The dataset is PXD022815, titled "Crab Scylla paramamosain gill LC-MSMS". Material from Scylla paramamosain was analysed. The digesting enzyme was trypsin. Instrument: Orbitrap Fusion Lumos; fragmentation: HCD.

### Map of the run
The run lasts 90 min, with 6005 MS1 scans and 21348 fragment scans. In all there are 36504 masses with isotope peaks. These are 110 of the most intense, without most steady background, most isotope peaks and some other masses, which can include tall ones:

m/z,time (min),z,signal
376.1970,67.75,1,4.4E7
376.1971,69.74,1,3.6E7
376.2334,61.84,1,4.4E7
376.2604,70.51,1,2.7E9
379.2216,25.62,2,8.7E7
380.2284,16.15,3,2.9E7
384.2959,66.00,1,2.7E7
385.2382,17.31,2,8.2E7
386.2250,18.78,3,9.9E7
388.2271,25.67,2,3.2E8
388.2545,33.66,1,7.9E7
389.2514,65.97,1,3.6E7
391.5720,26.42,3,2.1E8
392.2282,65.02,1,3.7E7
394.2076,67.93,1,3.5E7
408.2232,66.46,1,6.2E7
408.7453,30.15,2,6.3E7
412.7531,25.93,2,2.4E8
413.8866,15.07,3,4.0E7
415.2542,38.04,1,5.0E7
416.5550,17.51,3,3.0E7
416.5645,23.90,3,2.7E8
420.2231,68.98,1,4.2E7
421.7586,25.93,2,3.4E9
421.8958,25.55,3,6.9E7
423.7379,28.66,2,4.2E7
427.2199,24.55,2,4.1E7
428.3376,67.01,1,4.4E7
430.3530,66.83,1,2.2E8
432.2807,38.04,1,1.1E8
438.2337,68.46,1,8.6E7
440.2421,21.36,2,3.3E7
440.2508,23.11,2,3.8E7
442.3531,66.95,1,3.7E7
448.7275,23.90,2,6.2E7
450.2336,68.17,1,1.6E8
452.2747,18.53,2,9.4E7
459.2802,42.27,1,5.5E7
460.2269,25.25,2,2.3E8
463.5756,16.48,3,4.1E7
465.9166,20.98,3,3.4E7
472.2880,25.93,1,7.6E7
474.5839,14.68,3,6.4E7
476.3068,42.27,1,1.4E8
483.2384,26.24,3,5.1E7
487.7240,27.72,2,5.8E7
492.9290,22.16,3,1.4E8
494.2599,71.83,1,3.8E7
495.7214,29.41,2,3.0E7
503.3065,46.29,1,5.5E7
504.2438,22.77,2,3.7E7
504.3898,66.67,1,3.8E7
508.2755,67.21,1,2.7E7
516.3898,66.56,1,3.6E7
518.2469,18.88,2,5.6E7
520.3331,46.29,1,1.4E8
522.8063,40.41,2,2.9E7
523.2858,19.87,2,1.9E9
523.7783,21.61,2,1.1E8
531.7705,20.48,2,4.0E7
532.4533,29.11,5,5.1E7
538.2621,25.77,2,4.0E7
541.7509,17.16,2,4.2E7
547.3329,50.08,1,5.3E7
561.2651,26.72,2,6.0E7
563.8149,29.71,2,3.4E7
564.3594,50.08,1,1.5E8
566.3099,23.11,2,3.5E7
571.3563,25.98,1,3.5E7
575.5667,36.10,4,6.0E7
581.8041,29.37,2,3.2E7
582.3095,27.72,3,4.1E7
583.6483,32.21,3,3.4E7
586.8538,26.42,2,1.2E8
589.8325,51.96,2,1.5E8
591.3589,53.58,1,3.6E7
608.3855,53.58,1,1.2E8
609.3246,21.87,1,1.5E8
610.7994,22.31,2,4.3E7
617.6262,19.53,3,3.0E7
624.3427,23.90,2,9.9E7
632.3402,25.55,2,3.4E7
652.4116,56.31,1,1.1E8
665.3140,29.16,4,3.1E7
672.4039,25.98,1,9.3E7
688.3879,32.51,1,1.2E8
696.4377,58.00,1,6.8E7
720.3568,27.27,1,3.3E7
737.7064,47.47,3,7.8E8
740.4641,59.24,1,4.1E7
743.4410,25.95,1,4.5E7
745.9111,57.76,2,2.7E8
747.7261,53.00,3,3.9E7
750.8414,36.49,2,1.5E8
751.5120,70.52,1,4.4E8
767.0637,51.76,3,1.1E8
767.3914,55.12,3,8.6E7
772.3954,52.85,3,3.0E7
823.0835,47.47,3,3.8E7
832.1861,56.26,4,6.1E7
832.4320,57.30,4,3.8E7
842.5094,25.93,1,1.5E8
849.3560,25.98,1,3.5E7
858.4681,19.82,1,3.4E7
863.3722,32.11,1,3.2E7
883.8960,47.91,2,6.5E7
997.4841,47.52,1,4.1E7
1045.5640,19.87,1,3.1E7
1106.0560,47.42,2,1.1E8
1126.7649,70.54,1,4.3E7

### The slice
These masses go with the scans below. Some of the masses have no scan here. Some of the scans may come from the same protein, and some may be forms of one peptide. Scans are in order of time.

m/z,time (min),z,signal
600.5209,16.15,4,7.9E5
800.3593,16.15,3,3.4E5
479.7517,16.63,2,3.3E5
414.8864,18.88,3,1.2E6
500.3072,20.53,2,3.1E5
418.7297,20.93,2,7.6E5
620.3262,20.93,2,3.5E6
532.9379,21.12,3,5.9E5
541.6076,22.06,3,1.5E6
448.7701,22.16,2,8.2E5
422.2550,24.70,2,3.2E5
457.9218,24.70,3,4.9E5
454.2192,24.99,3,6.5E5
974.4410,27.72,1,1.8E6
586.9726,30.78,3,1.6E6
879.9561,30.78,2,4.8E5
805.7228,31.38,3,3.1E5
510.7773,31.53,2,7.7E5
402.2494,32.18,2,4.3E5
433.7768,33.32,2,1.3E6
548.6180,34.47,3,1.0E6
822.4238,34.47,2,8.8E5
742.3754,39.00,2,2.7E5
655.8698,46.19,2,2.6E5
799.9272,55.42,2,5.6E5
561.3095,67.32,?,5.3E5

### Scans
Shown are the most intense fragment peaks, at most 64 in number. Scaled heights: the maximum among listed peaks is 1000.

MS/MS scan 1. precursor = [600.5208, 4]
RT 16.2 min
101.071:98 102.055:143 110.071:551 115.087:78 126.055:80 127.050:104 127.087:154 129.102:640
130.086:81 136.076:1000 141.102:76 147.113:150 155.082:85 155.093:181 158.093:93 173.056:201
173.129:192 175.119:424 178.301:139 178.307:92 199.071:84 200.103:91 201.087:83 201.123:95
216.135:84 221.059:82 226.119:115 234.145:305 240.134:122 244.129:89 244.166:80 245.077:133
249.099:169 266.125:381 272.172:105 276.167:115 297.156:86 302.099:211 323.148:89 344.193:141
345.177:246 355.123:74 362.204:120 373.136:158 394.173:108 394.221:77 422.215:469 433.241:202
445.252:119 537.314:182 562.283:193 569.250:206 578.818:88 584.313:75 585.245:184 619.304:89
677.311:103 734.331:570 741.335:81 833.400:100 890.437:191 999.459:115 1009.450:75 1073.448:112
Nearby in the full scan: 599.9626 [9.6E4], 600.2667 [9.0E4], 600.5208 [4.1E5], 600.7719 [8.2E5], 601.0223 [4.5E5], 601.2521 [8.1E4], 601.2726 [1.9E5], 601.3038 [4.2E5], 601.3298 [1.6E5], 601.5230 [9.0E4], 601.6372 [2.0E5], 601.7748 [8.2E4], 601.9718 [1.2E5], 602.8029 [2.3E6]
Proposed peptides:
1) HQGVM[+31.9898]VGM[+15.9949]GQKDSYVGDEAQSK, probability 0.90
From: Actin (O3P69_001033, A0AAW0UNA2)
Interpreted peaks: imm. Y 136.076; y1-H2O 129.102; y7 734.331; imm. H 110.071; b4 422.215; b2 266.125; y2 234.145; y3-NH3 345.177; internal GDE 302.099; y4 433.241; internal GD 173.056; y5 562.283; b5 585.245; b2-NH3 249.099; internal GDEA 373.136; y1 147.113; imm. E 102.055; y3-H2O 344.193; internal DE 245.077; y3 362.204; b10 1073.448; y6 677.311; y8 833.400; imm. Q 101.071; internal AQ 200.103; b3 323.148; internal KD 244.129; y2-H2O 216.135; internal EA 201.087; b7 741.335; y1-NH3 130.086; a4 394.221; b10-CH4SO 1009.450

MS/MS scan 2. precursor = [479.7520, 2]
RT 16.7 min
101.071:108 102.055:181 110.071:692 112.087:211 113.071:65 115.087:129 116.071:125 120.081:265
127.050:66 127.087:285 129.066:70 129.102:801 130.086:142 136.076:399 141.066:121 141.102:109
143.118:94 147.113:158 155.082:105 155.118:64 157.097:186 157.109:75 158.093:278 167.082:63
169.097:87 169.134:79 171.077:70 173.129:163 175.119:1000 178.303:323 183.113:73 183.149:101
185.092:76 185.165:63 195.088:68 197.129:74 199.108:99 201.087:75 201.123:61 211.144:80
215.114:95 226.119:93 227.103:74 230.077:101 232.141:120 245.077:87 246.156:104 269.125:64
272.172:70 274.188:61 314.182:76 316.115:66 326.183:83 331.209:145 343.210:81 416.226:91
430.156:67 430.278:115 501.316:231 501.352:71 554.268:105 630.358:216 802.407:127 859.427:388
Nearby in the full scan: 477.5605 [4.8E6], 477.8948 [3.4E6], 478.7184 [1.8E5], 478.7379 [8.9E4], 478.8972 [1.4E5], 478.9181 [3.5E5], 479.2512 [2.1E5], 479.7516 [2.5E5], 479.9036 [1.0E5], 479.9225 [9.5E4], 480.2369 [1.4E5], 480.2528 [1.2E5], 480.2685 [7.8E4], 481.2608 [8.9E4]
Proposed peptides:
1) VGGDEAVVGR, probability 0.99
From: Rap1 GTPase-GDP dissociation stimulator 1 (O3P69_020744, A0AAW0TQN3)
Interpreted peaks: y1 175.119; a2 129.102; y9 859.427; y1-NH3 158.093; y5 501.316; y6 630.358; imm. R-NH3 112.087; b2 157.097; imm. E 102.055; y3 331.209; y8 802.407; y2 232.141; y4 430.278; internal GGD 230.077; y2-NH3 215.114; y3-NH3 314.182; y1-H2O 157.109; internal DEA 316.115

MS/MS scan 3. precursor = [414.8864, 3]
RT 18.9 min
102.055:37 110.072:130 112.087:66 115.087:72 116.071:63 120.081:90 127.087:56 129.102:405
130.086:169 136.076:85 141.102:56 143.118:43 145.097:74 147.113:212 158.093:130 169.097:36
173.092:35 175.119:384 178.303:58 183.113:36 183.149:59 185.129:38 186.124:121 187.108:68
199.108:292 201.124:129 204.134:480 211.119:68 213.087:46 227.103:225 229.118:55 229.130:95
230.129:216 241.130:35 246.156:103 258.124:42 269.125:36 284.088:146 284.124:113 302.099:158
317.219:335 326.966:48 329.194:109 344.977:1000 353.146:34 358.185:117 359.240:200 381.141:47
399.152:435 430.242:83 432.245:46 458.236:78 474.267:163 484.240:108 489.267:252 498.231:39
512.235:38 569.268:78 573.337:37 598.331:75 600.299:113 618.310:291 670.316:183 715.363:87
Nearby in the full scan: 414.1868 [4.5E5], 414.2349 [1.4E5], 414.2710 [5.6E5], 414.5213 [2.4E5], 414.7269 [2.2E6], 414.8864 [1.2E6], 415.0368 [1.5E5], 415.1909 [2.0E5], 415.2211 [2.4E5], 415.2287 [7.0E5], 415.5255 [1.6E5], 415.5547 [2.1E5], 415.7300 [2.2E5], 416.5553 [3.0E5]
Proposed peptides:
1) TAREPDVDLAR, probability 0.99
From: RRM domain-containing protein (O3P69_014662, A0AAW0TZ54)
Interpreted peaks: y1 175.119; y3 359.240; b6 670.316; y4 474.267; y1-NH3 158.093; b3 329.194; y2 246.156; y2-NH3 229.130; a4 430.242; b4 458.236; a2 145.097; imm. R-NH3 112.087; imm. E 102.055; y5 573.337; b2 173.092

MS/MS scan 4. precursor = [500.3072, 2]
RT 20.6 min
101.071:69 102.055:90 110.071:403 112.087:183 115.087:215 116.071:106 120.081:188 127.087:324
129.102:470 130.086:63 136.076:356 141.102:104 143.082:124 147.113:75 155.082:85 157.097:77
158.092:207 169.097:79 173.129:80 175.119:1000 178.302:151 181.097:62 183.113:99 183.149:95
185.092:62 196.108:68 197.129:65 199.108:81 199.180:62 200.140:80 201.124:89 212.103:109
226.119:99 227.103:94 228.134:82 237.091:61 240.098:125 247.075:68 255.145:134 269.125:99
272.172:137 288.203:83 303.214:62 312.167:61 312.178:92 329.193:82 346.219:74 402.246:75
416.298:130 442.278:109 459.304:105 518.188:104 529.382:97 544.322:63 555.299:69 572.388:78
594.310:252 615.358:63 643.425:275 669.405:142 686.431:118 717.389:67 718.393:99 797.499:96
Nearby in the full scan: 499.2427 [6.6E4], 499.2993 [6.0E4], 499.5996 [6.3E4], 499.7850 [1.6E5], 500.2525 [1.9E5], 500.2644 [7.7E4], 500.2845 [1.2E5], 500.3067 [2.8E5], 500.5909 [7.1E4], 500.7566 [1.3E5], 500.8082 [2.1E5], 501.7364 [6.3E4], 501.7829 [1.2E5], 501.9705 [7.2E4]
Proposed peptides:
1) TPAGTRKLR, probability 0.75
From: DNA mismatch repair proteins mutS family domain-containing protein (O3P69_003580, A0AAW0UHK2), if the peptide is right
Interpreted peaks: y1 175.119; y1-NH3 158.092; imm. R-NH3 112.087; y3 416.298; y2 288.203; b2 199.108; b2-H2O 181.097

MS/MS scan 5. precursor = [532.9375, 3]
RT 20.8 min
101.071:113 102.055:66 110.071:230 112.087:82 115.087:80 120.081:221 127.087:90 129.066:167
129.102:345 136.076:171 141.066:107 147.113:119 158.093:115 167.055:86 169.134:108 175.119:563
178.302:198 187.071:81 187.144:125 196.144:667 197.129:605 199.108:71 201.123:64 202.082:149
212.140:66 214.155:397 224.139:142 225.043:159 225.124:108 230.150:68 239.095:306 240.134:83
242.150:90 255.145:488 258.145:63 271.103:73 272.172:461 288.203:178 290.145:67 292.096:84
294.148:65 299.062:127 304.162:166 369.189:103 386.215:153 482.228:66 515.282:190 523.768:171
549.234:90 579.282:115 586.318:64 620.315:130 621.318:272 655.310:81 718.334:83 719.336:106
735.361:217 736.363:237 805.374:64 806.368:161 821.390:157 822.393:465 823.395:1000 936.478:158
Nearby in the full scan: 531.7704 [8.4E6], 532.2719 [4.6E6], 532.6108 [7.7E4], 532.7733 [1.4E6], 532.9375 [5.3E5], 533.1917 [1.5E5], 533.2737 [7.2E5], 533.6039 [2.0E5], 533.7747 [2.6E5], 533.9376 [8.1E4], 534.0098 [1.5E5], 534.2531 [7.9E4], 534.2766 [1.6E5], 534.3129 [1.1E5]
Proposed peptides:
1) M[+31.9898]QKEITALAPSTM[+15.9949]K, probability 0.35
From: Actin (O3P69_001033, A0AAW0UNA2), if the peptide is right
Interpreted peaks: y1-H2O 129.102; y5-CH4SO 515.282; y1 147.113; y5 579.282; imm. Q 101.071; b4 549.234; b2 292.096; y2-CH4SO 230.150; y5 2+ 290.145; imm. E 102.055; y4 482.228; y2 294.148; y6-CH4SO 586.318; y5-CH4SO 2+ 258.145

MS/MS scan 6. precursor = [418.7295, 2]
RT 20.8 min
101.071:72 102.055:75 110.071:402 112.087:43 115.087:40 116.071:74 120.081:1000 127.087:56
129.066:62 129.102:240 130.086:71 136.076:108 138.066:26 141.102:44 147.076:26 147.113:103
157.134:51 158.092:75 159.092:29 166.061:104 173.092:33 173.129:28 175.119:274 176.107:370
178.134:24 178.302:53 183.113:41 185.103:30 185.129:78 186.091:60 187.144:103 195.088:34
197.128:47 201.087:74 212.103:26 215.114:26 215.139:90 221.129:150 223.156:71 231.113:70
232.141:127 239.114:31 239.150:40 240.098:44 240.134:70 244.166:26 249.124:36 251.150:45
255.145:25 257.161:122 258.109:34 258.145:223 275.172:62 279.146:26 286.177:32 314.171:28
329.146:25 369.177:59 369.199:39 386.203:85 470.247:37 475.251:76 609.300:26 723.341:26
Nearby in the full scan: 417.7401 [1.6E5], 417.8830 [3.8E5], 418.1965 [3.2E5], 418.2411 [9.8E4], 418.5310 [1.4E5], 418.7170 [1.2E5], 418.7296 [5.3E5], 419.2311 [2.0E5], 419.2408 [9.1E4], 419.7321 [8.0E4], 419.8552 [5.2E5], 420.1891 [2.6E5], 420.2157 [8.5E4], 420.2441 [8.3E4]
Proposed peptides:
1) FTLAEQK, probability 0.95
From: Fructose-1,6-bisphosphatase isozyme 2 (FBP, A0A5B9RF27)
Interpreted peaks: imm. F 120.081; y1-H2O 129.102; y2-NH3 258.145; a2 221.129; y2-H2O 257.161; y1 147.113; y3-H2O 386.203; y4 475.251; imm. E 102.055; imm. Q 101.071; y1-NH3 130.086; b2-H2O 231.113; y2 275.172; b2 249.124; internal TLA 286.177; internal LAE 314.171; internal AEQ 329.146

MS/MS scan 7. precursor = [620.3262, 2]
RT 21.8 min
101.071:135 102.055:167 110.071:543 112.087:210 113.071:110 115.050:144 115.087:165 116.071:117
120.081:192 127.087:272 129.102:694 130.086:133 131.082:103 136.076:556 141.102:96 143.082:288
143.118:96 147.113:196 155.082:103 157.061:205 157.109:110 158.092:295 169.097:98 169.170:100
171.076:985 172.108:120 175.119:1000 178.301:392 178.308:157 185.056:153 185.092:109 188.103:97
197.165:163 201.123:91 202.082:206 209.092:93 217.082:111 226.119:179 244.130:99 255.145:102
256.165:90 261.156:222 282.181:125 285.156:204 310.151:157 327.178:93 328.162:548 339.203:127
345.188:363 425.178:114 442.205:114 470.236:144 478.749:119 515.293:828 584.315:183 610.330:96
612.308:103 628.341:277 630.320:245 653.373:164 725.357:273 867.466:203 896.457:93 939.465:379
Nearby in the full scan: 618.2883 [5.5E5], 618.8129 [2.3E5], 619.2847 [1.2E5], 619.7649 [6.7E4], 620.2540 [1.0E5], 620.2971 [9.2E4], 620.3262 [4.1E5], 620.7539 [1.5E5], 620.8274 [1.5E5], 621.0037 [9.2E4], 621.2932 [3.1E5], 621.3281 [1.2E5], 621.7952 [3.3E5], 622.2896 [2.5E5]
Proposed peptides:
1) TPASPREAPTGR, probability 0.40
From: CCDC92/74 N-terminal domain-containing protein (O3P69_020525, A0AAW0TM43), if the peptide is right
Interpreted peaks: y1 175.119; y1-NH3 158.092; y6 630.320; imm. R-NH3 112.087; imm. E 102.055; y1-H2O 157.109; y6-H2O 612.308; b6 610.330

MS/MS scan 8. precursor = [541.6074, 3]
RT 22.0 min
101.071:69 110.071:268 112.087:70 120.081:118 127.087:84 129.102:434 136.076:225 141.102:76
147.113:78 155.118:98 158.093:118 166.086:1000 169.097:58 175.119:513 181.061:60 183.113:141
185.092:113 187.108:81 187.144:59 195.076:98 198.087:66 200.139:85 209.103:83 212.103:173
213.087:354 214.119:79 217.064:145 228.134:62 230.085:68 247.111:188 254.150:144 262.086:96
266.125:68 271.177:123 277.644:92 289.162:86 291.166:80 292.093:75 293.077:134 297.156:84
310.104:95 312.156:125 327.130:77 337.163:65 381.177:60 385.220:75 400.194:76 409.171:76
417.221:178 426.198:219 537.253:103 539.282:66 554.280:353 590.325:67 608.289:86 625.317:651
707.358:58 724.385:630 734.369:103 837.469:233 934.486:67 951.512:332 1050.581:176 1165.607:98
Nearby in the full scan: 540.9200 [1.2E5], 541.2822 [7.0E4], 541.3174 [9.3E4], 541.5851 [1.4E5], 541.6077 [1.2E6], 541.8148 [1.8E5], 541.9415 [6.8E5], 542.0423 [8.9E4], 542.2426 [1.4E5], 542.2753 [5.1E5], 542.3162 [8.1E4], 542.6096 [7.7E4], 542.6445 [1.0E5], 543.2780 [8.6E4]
Proposed peptides:
1) VM[+15.9949]NPDVNIVAHQNR, probability 0.99
From: Ubiquitin-activating enzyme E1 (O3P69_005129, A0AAW0UA17)
Interpreted peaks: y5 625.317; y6 724.385; y1 175.119; internal PD 213.087; y4 554.280; y8 951.512; imm. H 110.071; y7 837.469; internal NPDV 426.198; b2 247.111; y3 417.221; y9 1050.581; internal NP 212.103; b2-CH4SO 183.113; internal PDV 312.156; y1-NH3 158.093; internal PD-CO 185.092; y4-NH3 537.253; y10 1165.607; internal M[+15.9949]N 262.086; y4 2+ 277.644; y2 289.162; y5-NH3 608.289; internal NI-CO 200.139; b3-CH4SO 297.156; internal AH 209.103; internal VN 214.119; internal NPD 327.130; y3-NH3 400.194; imm. R-NH3 112.087; imm. Q 101.071; internal HQ 266.125; y8-NH3 934.486; internal PDVNI 539.282; internal AHQ 337.163; internal NI 228.134; y6-NH3 707.358

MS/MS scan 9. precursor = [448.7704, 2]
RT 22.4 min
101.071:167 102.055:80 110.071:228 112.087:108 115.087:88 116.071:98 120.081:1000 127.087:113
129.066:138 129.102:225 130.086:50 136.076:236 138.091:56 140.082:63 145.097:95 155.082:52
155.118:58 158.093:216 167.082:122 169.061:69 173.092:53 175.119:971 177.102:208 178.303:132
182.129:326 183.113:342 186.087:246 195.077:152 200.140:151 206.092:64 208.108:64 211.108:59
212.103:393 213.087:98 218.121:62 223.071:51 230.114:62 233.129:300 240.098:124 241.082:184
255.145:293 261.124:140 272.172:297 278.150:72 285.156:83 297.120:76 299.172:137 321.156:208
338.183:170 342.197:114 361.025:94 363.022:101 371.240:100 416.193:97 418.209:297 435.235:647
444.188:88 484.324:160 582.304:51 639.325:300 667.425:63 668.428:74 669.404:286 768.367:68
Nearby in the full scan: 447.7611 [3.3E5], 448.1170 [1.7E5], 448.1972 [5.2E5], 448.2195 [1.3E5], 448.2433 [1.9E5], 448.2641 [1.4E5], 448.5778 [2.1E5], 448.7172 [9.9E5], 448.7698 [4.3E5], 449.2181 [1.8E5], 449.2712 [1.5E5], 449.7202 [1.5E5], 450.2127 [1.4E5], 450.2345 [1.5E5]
Proposed peptides:
1) QVGQLVPR, probability 0.99
From: Trifunctional purine biosynthetic protein adenosine-3 (O3P69_005639, A0AAW0U7W9)
Interpreted peaks: y1 175.119; y2 272.172; y2-NH3 255.145; y6 669.404; y1-NH3 158.093; a1 101.071; y4 484.324; a2 200.140; internal GQL 299.172; imm. R-NH3 112.087; y3 371.240; b3 285.156; b2-NH3 211.108
Apparently also in the isolation window: QEGFPYR (2+), giving y2 338.183; y3 435.235; y4 582.304; y5 639.325; y6 768.367

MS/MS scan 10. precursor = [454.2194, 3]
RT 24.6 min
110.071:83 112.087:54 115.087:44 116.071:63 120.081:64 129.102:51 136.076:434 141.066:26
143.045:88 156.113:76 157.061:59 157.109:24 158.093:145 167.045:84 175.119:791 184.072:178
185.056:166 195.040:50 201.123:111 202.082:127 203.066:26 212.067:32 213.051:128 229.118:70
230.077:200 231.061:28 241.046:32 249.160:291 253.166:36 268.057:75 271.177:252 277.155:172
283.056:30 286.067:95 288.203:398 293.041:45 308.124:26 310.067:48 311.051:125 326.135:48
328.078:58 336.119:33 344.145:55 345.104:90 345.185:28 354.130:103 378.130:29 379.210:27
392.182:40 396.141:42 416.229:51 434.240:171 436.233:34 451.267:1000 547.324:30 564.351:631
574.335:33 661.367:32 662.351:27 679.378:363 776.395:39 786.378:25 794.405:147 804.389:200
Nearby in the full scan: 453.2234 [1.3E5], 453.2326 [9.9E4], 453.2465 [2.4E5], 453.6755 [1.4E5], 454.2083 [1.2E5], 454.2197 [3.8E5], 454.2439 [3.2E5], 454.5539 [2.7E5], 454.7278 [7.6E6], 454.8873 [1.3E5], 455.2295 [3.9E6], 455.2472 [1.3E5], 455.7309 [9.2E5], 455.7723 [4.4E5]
Proposed peptides:
1) [+42.0106]-M[+15.9949]EELRQHFGR, probability 0.40
From: Ubiquitin carboxyl-terminal hydrolase (O3P69_017138, A0AAW0TUB0), if the peptide is right
Interpreted peaks: y1 175.119; y1-NH3 158.093; imm. H 110.071; imm. F 120.081; imm. R-NH3 112.087; y3 379.210; y1-H2O 157.109
Apparently also in the isolation window: NDDIYLR (2+), giving b2 230.077; y2 288.203; b3 345.104; y3 451.267; y4 564.351; y5 679.378; y6 794.405

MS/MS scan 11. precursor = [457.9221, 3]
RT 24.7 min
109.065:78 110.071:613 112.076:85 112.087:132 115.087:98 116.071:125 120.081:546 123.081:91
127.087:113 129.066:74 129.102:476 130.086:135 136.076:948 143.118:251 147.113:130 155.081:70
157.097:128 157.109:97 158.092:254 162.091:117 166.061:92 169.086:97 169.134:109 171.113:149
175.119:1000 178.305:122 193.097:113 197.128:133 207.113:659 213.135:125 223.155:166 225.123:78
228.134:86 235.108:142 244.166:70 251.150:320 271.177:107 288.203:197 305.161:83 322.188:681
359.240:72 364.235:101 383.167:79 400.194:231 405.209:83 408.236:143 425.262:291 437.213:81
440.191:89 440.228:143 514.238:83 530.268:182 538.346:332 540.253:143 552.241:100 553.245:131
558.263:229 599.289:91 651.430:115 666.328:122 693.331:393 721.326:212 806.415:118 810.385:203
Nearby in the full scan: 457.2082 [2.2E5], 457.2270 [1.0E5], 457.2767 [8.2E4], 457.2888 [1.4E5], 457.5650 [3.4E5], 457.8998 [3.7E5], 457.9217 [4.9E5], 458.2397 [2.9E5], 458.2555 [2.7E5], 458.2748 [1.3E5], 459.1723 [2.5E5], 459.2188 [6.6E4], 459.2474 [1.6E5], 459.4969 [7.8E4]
Proposed peptides:
1) RQDGTYIIHLR, probability 0.99
From: Small ribosomal subunit protein uS2 (O3P69_008893, A0AAW0TP93)
Interpreted peaks: y1 175.119; imm. Y 136.076; imm. H 110.071; a6 693.331; y4 538.346; y3 425.262; y1-NH3 158.092; b3 400.194; b5 558.263; b6 721.326; y2 288.203; a5 530.268; b5-H2O 540.253; y3-NH3 408.236; imm. R-NH3 112.087; y3 2+ 213.135; y5 651.430; y2-NH3 271.177; internal IIH 364.235; y1-H2O 157.109; b4-NH3 440.191; b3-NH3 383.167

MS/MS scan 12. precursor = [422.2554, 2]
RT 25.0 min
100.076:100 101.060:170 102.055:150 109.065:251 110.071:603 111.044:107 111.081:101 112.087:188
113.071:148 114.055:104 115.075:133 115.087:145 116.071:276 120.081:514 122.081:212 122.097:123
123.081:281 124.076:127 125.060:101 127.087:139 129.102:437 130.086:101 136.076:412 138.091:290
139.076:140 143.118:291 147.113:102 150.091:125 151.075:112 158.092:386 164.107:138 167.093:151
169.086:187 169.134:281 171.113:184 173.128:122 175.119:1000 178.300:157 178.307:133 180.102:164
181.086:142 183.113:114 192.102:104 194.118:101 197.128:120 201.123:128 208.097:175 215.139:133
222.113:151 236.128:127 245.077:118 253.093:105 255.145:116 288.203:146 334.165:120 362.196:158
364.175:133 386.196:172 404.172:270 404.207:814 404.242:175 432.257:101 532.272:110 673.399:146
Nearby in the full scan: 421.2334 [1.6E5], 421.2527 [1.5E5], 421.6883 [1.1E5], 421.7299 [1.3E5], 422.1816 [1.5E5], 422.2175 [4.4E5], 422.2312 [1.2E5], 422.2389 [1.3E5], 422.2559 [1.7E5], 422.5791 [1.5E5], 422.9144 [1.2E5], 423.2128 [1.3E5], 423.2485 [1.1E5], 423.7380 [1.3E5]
Proposed peptides:
1) VAAGLLSGR, probability 0.85
From: Ubiquitin carboxyl-terminal hydrolase (O3P69_017138, A0AAW0TUB0)
Interpreted peaks: y1 175.119; y1-NH3 158.092; a2 143.118; imm. R-NH3 112.087; b2 171.113; y7 673.399; y4 432.257

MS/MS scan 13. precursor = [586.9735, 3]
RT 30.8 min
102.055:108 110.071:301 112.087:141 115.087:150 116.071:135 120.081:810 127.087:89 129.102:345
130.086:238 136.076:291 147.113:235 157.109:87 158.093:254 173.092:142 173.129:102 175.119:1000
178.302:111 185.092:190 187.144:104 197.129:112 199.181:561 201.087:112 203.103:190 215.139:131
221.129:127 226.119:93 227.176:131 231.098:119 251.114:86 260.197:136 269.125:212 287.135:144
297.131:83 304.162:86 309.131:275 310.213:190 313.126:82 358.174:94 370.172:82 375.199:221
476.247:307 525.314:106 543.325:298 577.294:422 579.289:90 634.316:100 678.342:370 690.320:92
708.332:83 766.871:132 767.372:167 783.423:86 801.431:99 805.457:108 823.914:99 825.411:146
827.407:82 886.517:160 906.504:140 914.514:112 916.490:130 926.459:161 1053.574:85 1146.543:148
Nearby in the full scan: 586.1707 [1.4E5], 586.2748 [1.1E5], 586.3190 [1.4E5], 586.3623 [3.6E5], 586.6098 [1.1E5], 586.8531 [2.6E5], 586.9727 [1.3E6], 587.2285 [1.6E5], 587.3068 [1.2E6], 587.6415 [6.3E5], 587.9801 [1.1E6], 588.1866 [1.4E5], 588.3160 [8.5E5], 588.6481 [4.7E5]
Proposed peptides:
1) ILTERGYTFTTTAER, probability 0.99
From: Actin (O3P69_001033, A0AAW0UNA2)
Interpreted peaks: y1 175.119; imm. F 120.081; a2 199.181; y5 577.294; y6 678.342; y4 476.247; imm. Y 136.076; y1-NH3 158.093; y3 375.199; internal TT-H2O 185.092; b3-H2O 310.213; internal TT 203.103; y13 2+ iso1 767.372; y8 926.459; y10 1146.543; y7 825.411; y2-NH3 287.135; internal TA 173.092; imm. R-NH3 112.087; y13 2+ 766.871; b2 227.176; internal LT 215.139; b8-H2O 916.490; internal TE 231.098; internal LT-H2O 197.129; internal AE 201.087; imm. E 102.055; internal LT-CO 187.144; y3-NH3 358.174; y1-H2O 157.109; y2 304.162

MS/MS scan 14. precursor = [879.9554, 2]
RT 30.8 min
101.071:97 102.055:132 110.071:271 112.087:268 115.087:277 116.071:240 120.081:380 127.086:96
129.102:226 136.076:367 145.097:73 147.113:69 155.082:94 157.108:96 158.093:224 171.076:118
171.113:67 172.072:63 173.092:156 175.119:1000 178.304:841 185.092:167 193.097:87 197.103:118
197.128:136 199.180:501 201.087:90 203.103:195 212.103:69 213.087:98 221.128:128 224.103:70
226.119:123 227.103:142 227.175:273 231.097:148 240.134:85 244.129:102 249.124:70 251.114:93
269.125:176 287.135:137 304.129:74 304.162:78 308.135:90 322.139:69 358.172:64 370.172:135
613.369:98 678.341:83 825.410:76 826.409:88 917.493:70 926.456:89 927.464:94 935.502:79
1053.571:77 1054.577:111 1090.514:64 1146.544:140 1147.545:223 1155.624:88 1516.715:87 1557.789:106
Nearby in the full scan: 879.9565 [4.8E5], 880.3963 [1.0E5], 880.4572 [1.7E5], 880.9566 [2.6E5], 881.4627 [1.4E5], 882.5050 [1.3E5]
Same neutral mass as scan 13, at another charge and at about the same time. Recurring here: scan 13's b2, y1, y2, y6, y7, y8 and y10.
Proposed peptides:
1) ILTERGYTFTTTAER, probability 0.99
From: Actin (O3P69_001033, A0AAW0UNA2)
Interpreted peaks: y1 175.119; a2 199.180; imm. F 120.081; imm. Y 136.076; b2 227.175; imm. R-NH3 112.087; y1-NH3 158.093; y10 1146.544; y2-NH3 287.135; imm. E 102.055; b5 613.369; y1-H2O 157.108; y8 iso1 927.464; y8 926.456; y6 678.341; y2 304.162; y7 825.410; internal GYT-H2O 304.129; internal GYT 322.139; y3-NH3 358.172

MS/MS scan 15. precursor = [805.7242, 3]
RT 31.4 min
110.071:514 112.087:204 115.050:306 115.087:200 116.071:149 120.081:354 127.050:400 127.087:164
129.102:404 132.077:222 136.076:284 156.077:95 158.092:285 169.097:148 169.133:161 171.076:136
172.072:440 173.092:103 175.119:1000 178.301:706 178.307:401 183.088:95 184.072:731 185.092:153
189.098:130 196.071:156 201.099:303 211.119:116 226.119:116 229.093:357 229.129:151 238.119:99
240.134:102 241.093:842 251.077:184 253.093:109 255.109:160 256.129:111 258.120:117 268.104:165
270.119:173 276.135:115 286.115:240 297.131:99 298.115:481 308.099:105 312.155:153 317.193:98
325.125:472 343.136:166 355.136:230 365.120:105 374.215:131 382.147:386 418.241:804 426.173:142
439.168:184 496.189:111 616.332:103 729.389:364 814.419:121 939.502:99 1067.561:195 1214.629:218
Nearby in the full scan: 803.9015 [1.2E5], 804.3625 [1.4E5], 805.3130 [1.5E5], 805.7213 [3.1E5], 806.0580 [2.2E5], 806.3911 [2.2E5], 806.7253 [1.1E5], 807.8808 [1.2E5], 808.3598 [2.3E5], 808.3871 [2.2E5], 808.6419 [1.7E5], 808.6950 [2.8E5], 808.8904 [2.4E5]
Proposed peptides:
1) GGGGGGGGGGGGGGGGASIFGAARPVDTAAR, probability 0.90
From: RRM domain-containing protein (O3P69_014662, A0AAW0TZ54)
Interpreted peaks: y1 175.119; y4 418.241; b6-H2O 325.125; b3 172.072; b7-H2O 382.147; y7 729.389; b4 229.093; imm. F 120.081; b2 115.050; a4 201.099; y1-NH3 158.092; b5 286.115; y12-NH3 1214.629; imm. R-NH3 112.087; y11-NH3 1067.561; b8-H2O 439.168; b6 343.136; b5-H2O 268.104; internal PVD 312.155; y2-NH3 229.129; a5 258.120; internal FGA 276.135; b9-H2O 496.189; internal TA 173.092; y12 2+ 616.332; y9-NH3 939.502; y3 317.193

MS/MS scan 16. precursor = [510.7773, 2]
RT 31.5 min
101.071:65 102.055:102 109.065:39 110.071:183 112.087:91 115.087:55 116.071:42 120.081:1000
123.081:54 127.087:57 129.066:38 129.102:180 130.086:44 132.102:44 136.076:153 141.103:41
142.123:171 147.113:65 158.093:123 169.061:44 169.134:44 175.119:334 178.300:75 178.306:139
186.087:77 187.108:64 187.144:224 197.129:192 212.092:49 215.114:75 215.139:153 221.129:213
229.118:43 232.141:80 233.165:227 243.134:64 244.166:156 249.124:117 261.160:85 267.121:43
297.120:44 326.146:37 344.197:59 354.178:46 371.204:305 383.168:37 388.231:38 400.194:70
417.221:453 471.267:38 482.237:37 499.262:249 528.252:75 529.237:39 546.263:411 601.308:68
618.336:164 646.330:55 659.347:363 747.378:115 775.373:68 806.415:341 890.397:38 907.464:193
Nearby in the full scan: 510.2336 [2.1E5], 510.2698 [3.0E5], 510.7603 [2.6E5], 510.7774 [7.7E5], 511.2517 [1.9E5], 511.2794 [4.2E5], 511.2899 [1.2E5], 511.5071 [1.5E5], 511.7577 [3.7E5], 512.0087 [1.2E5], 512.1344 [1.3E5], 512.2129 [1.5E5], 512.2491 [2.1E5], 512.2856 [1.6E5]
Proposed peptides:
1) ITFLEGQGR, probability 0.99
From: Lethal giant larvae homologue 2 domain-containing protein (O3P69_019122, A0AAW0SUN9)
Interpreted peaks: imm. F 120.081; y4 417.221; y5 546.263; y6 659.347; y7 806.415; y1 175.119; internal FL-CO 233.165; a2 187.144; internal TF-CO 221.129; y8 907.464; b2-H2O 197.129; b2 215.139; y1-NH3 158.093; internal TF 249.124; imm. E 102.055; imm. R-NH3 112.087; internal FL 261.160; y2 232.141; internal GQ 186.087; y5-H2O 528.252; y2-NH3 215.114; y4-NH3 400.194; imm. Q 101.071; internal LE 243.134; b3-H2O 344.197; y5-NH3 529.237

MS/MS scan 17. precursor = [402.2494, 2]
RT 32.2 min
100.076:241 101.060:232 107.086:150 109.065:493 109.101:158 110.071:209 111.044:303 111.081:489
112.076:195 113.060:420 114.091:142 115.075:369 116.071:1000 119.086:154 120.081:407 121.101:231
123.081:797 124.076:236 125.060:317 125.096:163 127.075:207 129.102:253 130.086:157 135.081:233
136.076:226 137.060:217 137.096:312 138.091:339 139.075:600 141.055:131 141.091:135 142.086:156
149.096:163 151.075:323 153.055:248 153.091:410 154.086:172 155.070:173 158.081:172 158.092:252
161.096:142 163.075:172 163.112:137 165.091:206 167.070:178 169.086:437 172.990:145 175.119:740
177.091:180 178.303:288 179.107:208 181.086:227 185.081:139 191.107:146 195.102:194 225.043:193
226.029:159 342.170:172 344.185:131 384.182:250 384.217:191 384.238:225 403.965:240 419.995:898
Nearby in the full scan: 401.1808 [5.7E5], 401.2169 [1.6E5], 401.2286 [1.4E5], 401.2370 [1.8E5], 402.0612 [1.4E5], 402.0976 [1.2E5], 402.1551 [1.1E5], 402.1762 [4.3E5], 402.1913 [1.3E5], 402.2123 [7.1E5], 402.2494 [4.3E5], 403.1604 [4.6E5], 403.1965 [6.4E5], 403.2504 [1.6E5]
Proposed peptides: none found

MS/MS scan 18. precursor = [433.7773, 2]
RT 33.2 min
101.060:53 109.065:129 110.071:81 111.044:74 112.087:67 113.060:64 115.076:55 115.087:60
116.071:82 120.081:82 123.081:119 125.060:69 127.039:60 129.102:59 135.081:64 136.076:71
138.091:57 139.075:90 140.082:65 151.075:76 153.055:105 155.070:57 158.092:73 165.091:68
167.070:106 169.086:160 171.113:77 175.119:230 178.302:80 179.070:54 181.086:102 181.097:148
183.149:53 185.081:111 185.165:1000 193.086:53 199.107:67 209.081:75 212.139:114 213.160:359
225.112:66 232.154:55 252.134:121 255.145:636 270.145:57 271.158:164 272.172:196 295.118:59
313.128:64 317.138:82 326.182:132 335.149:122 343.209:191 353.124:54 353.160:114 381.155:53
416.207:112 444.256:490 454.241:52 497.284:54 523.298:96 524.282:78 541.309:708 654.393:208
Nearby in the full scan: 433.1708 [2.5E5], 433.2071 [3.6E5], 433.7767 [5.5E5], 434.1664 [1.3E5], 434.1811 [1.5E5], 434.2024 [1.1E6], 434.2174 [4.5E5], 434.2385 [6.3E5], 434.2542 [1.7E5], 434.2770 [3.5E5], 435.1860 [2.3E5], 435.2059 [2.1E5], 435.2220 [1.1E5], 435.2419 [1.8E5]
Proposed peptides:
1) LVLPTAPR, probability 0.99
From: RRM domain-containing protein (O3P69_014662, A0AAW0TZ54)
Interpreted peaks: a2 185.165; y5 541.309; y2-NH3 255.145; y4 444.256; b2 213.160; y1 175.119; y6 654.393; y2 272.172; y3 343.209; y5 2+ 271.158; internal PT-H2O 181.097; y3-NH3 326.182; internal PTA-H2O 252.134; y5-H2O 523.298; y5-NH3 524.282; internal PT-CO 171.113; y1-NH3 158.092; internal PT 199.107; imm. R-NH3 112.087; internal PTA 270.145

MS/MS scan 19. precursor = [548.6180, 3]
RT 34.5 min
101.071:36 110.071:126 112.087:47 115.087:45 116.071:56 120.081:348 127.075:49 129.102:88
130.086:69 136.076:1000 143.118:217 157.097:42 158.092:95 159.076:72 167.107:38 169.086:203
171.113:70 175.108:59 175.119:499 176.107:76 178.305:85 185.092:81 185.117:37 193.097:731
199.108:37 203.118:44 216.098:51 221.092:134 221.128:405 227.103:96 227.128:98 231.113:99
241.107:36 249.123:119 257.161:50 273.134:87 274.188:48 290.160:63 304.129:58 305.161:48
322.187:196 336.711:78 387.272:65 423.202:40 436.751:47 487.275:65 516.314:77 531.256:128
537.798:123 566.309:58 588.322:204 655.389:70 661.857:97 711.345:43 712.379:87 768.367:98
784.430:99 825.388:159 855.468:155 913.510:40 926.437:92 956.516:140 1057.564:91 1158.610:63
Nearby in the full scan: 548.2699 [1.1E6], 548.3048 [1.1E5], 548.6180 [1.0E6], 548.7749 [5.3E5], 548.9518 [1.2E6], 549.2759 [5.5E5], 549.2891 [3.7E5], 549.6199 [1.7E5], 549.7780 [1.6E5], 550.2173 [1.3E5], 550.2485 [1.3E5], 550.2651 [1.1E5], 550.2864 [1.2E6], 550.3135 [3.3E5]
Proposed peptides:
1) GYTFTTTAEREIVR, probability 0.99
From: Actin (O3P69_001033, A0AAW0UNA2)
Interpreted peaks: imm. Y 136.076; a2 193.097; y1 175.119; internal TF-CO 221.128; imm. F 120.081; y10 2+ 588.322; y7-NH3 855.468; y8-NH3 956.516; b2 221.092; y9 2+ 537.798; internal TF 249.123; internal TF-H2O 231.113; y6-NH3 784.430; y11 2+ 661.857; y1-NH3 158.092; y9-NH3 1057.564; y12 2+ 712.379; y5 2+ 336.711; y4 516.314; y5-NH3 655.389; y8 2+ 487.275; y3 387.272; y10-NH3 1158.610; b3-H2O 304.129; y2-NH3 257.161; y2 274.188; y7 2+ 436.751; imm. R-NH3 112.087

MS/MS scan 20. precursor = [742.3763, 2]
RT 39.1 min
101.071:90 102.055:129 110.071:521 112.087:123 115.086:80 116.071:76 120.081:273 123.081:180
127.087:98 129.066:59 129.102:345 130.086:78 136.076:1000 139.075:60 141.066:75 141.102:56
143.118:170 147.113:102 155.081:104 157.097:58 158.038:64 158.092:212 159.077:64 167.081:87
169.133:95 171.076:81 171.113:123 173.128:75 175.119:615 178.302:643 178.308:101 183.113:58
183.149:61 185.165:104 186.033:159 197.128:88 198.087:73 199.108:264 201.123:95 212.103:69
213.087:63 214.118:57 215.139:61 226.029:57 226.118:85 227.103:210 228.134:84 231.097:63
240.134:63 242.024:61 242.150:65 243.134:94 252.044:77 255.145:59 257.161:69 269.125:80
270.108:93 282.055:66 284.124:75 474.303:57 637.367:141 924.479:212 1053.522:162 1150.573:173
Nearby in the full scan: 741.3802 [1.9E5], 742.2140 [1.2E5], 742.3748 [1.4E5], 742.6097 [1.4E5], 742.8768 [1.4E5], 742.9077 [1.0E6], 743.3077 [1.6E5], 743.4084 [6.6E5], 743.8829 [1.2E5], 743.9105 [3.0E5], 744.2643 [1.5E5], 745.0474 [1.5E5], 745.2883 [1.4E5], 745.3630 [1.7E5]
Proposed peptides:
1) VAYPEGTEYSLVR, probability 0.99
From: Laminin subunit alpha-1 (O3P69_010092, A0AAW0SQ18)
Interpreted peaks: imm. Y 136.076; y1 175.119; y8 924.479; y1-NH3 158.092; y10 1150.573; a2 143.118; y9 1053.522; y5 637.367; imm. E 102.055; b2 171.113; imm. R-NH3 112.087; internal PEG 284.124; y2-NH3 257.161; y4 474.303

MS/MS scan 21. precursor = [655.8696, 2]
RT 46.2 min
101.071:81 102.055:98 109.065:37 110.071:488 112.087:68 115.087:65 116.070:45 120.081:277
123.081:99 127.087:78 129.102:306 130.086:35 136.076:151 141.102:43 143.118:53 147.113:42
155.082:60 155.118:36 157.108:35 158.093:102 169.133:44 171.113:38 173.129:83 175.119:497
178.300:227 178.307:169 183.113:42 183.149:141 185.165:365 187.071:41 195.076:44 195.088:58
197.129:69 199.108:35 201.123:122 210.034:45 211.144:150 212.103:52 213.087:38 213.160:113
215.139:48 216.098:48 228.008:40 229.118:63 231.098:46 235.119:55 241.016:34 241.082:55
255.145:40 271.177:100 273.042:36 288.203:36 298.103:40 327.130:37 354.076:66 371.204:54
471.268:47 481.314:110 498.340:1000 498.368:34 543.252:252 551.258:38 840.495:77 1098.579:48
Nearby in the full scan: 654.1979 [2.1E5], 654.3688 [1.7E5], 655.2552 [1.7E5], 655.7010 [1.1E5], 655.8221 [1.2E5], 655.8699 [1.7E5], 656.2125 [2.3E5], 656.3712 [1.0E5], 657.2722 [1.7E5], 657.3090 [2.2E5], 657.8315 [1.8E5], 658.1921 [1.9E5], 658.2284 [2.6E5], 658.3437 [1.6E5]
Proposed peptides:
1) IVEEGGIDPLLR, probability 0.90
From: Peroxidase (O3P69_000885, A0AAW0UT44)
Interpreted peaks: y4 498.340; y1 175.119; a2 185.165; b2 213.160; y4-NH3 481.314; y1-NH3 158.093; y2-NH3 271.177; imm. E 102.055; y8 840.495; imm. R-NH3 112.087; y10 1098.579; y2 288.203; y1-H2O 157.108

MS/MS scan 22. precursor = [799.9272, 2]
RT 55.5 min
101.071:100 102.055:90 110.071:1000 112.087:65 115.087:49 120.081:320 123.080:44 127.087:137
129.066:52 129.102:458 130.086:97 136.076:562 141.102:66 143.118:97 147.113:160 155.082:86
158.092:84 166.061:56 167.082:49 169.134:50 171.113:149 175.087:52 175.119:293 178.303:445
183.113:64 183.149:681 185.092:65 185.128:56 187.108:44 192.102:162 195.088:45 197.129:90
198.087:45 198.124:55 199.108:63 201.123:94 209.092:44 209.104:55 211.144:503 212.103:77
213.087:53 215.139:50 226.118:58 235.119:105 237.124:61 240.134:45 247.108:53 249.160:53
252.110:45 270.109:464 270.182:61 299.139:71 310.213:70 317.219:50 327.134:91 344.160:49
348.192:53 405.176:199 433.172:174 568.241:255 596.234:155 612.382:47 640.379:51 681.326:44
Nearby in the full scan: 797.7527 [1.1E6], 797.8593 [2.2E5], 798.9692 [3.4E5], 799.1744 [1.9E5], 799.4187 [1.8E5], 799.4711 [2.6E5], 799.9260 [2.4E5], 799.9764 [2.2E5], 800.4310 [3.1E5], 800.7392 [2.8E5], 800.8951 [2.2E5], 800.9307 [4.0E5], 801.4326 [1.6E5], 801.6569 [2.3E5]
Proposed peptides: none found

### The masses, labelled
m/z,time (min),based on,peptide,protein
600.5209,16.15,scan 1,HQGVM[+31.9898]VGM[+15.9949]GQKDSYVGDEAQSK,Actin (A0AAW0UNA2)
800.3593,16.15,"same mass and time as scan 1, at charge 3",HQGVM[+31.9898]VGM[+15.9949]GQKDSYVGDEAQSK,Actin (A0AAW0UNA2)
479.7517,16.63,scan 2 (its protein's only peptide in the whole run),VGGDEAVVGR,Rap1 GTPase-GDP dissociation stimulator 1 (A0AAW0TQN3) (rests on one peptide)
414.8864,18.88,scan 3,TAREPDVDLAR,RRM domain-containing protein (A0AAW0TZ54)
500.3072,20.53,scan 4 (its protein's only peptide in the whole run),TPAGTRKLR (uncertain),"DNA mismatch repair proteins mutS family domain-containing protein (A0AAW0UHK2), if the peptide is right (rests on one peptide)"
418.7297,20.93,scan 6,FTLAEQK,FBP
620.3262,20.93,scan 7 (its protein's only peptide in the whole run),TPASPREAPTGR (only a guess),"CCDC92/74 N-terminal domain-containing protein (A0AAW0TM43), if the peptide is right (rests on one peptide)"
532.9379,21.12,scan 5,M[+31.9898]QKEITALAPSTM[+15.9949]K (only a guess),"Actin (A0AAW0UNA2), if the peptide is right"
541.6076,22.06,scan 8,VM[+15.9949]NPDVNIVAHQNR,Ubiquitin-activating enzyme E1 (A0AAW0UA17)
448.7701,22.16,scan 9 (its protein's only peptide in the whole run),QVGQLVPR,Trifunctional purine biosynthetic protein adenosine-3 (A0AAW0U7W9) (rests on one peptide)
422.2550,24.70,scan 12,VAAGLLSGR,Ubiquitin carboxyl-terminal hydrolase (A0AAW0TUB0)
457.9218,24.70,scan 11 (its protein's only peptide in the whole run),RQDGTYIIHLR,Small ribosomal subunit protein uS2 (A0AAW0TP93) (rests on one peptide)
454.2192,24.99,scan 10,[+42.0106]-M[+15.9949]EELRQHFGR (only a guess),"Ubiquitin carboxyl-terminal hydrolase (A0AAW0TUB0), if the peptide is right"
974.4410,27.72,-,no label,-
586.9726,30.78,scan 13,ILTERGYTFTTTAER,Actin (A0AAW0UNA2)
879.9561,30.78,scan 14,ILTERGYTFTTTAER,Actin (A0AAW0UNA2)
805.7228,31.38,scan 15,GGGGGGGGGGGGGGGGASIFGAARPVDTAAR,RRM domain-containing protein (A0AAW0TZ54)
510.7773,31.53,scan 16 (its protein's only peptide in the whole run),ITFLEGQGR,Lethal giant larvae homologue 2 domain-containing protein (A0AAW0SUN9) (rests on one peptide)
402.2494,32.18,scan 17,no label,-
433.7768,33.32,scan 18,LVLPTAPR,RRM domain-containing protein (A0AAW0TZ54)
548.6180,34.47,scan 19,GYTFTTTAEREIVR,Actin (A0AAW0UNA2)
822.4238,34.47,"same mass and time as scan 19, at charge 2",GYTFTTTAEREIVR,Actin (A0AAW0UNA2)
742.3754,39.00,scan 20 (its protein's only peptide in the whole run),VAYPEGTEYSLVR,Laminin subunit alpha-1 (A0AAW0SQ18) (rests on one peptide)
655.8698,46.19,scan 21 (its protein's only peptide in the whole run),IVEEGGIDPLLR,Peroxidase (A0AAW0UT44) (rests on one peptide)
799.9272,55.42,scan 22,no label,-
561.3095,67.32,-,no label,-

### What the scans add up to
- Scans 1, 13, 14 and 19: 3 peptides of Actin (O3P69_001033, A0AAW0UNA2). These scans cover residues 41-62 and 193-211 of its 376 residues. Scan 5 may belong here too.
- Scans 3, 15 and 18: 3 peptides of RRM domain-containing protein (O3P69_014662, A0AAW0TZ54). These scans cover residues 87-105 and 617-647 of its 786 residues.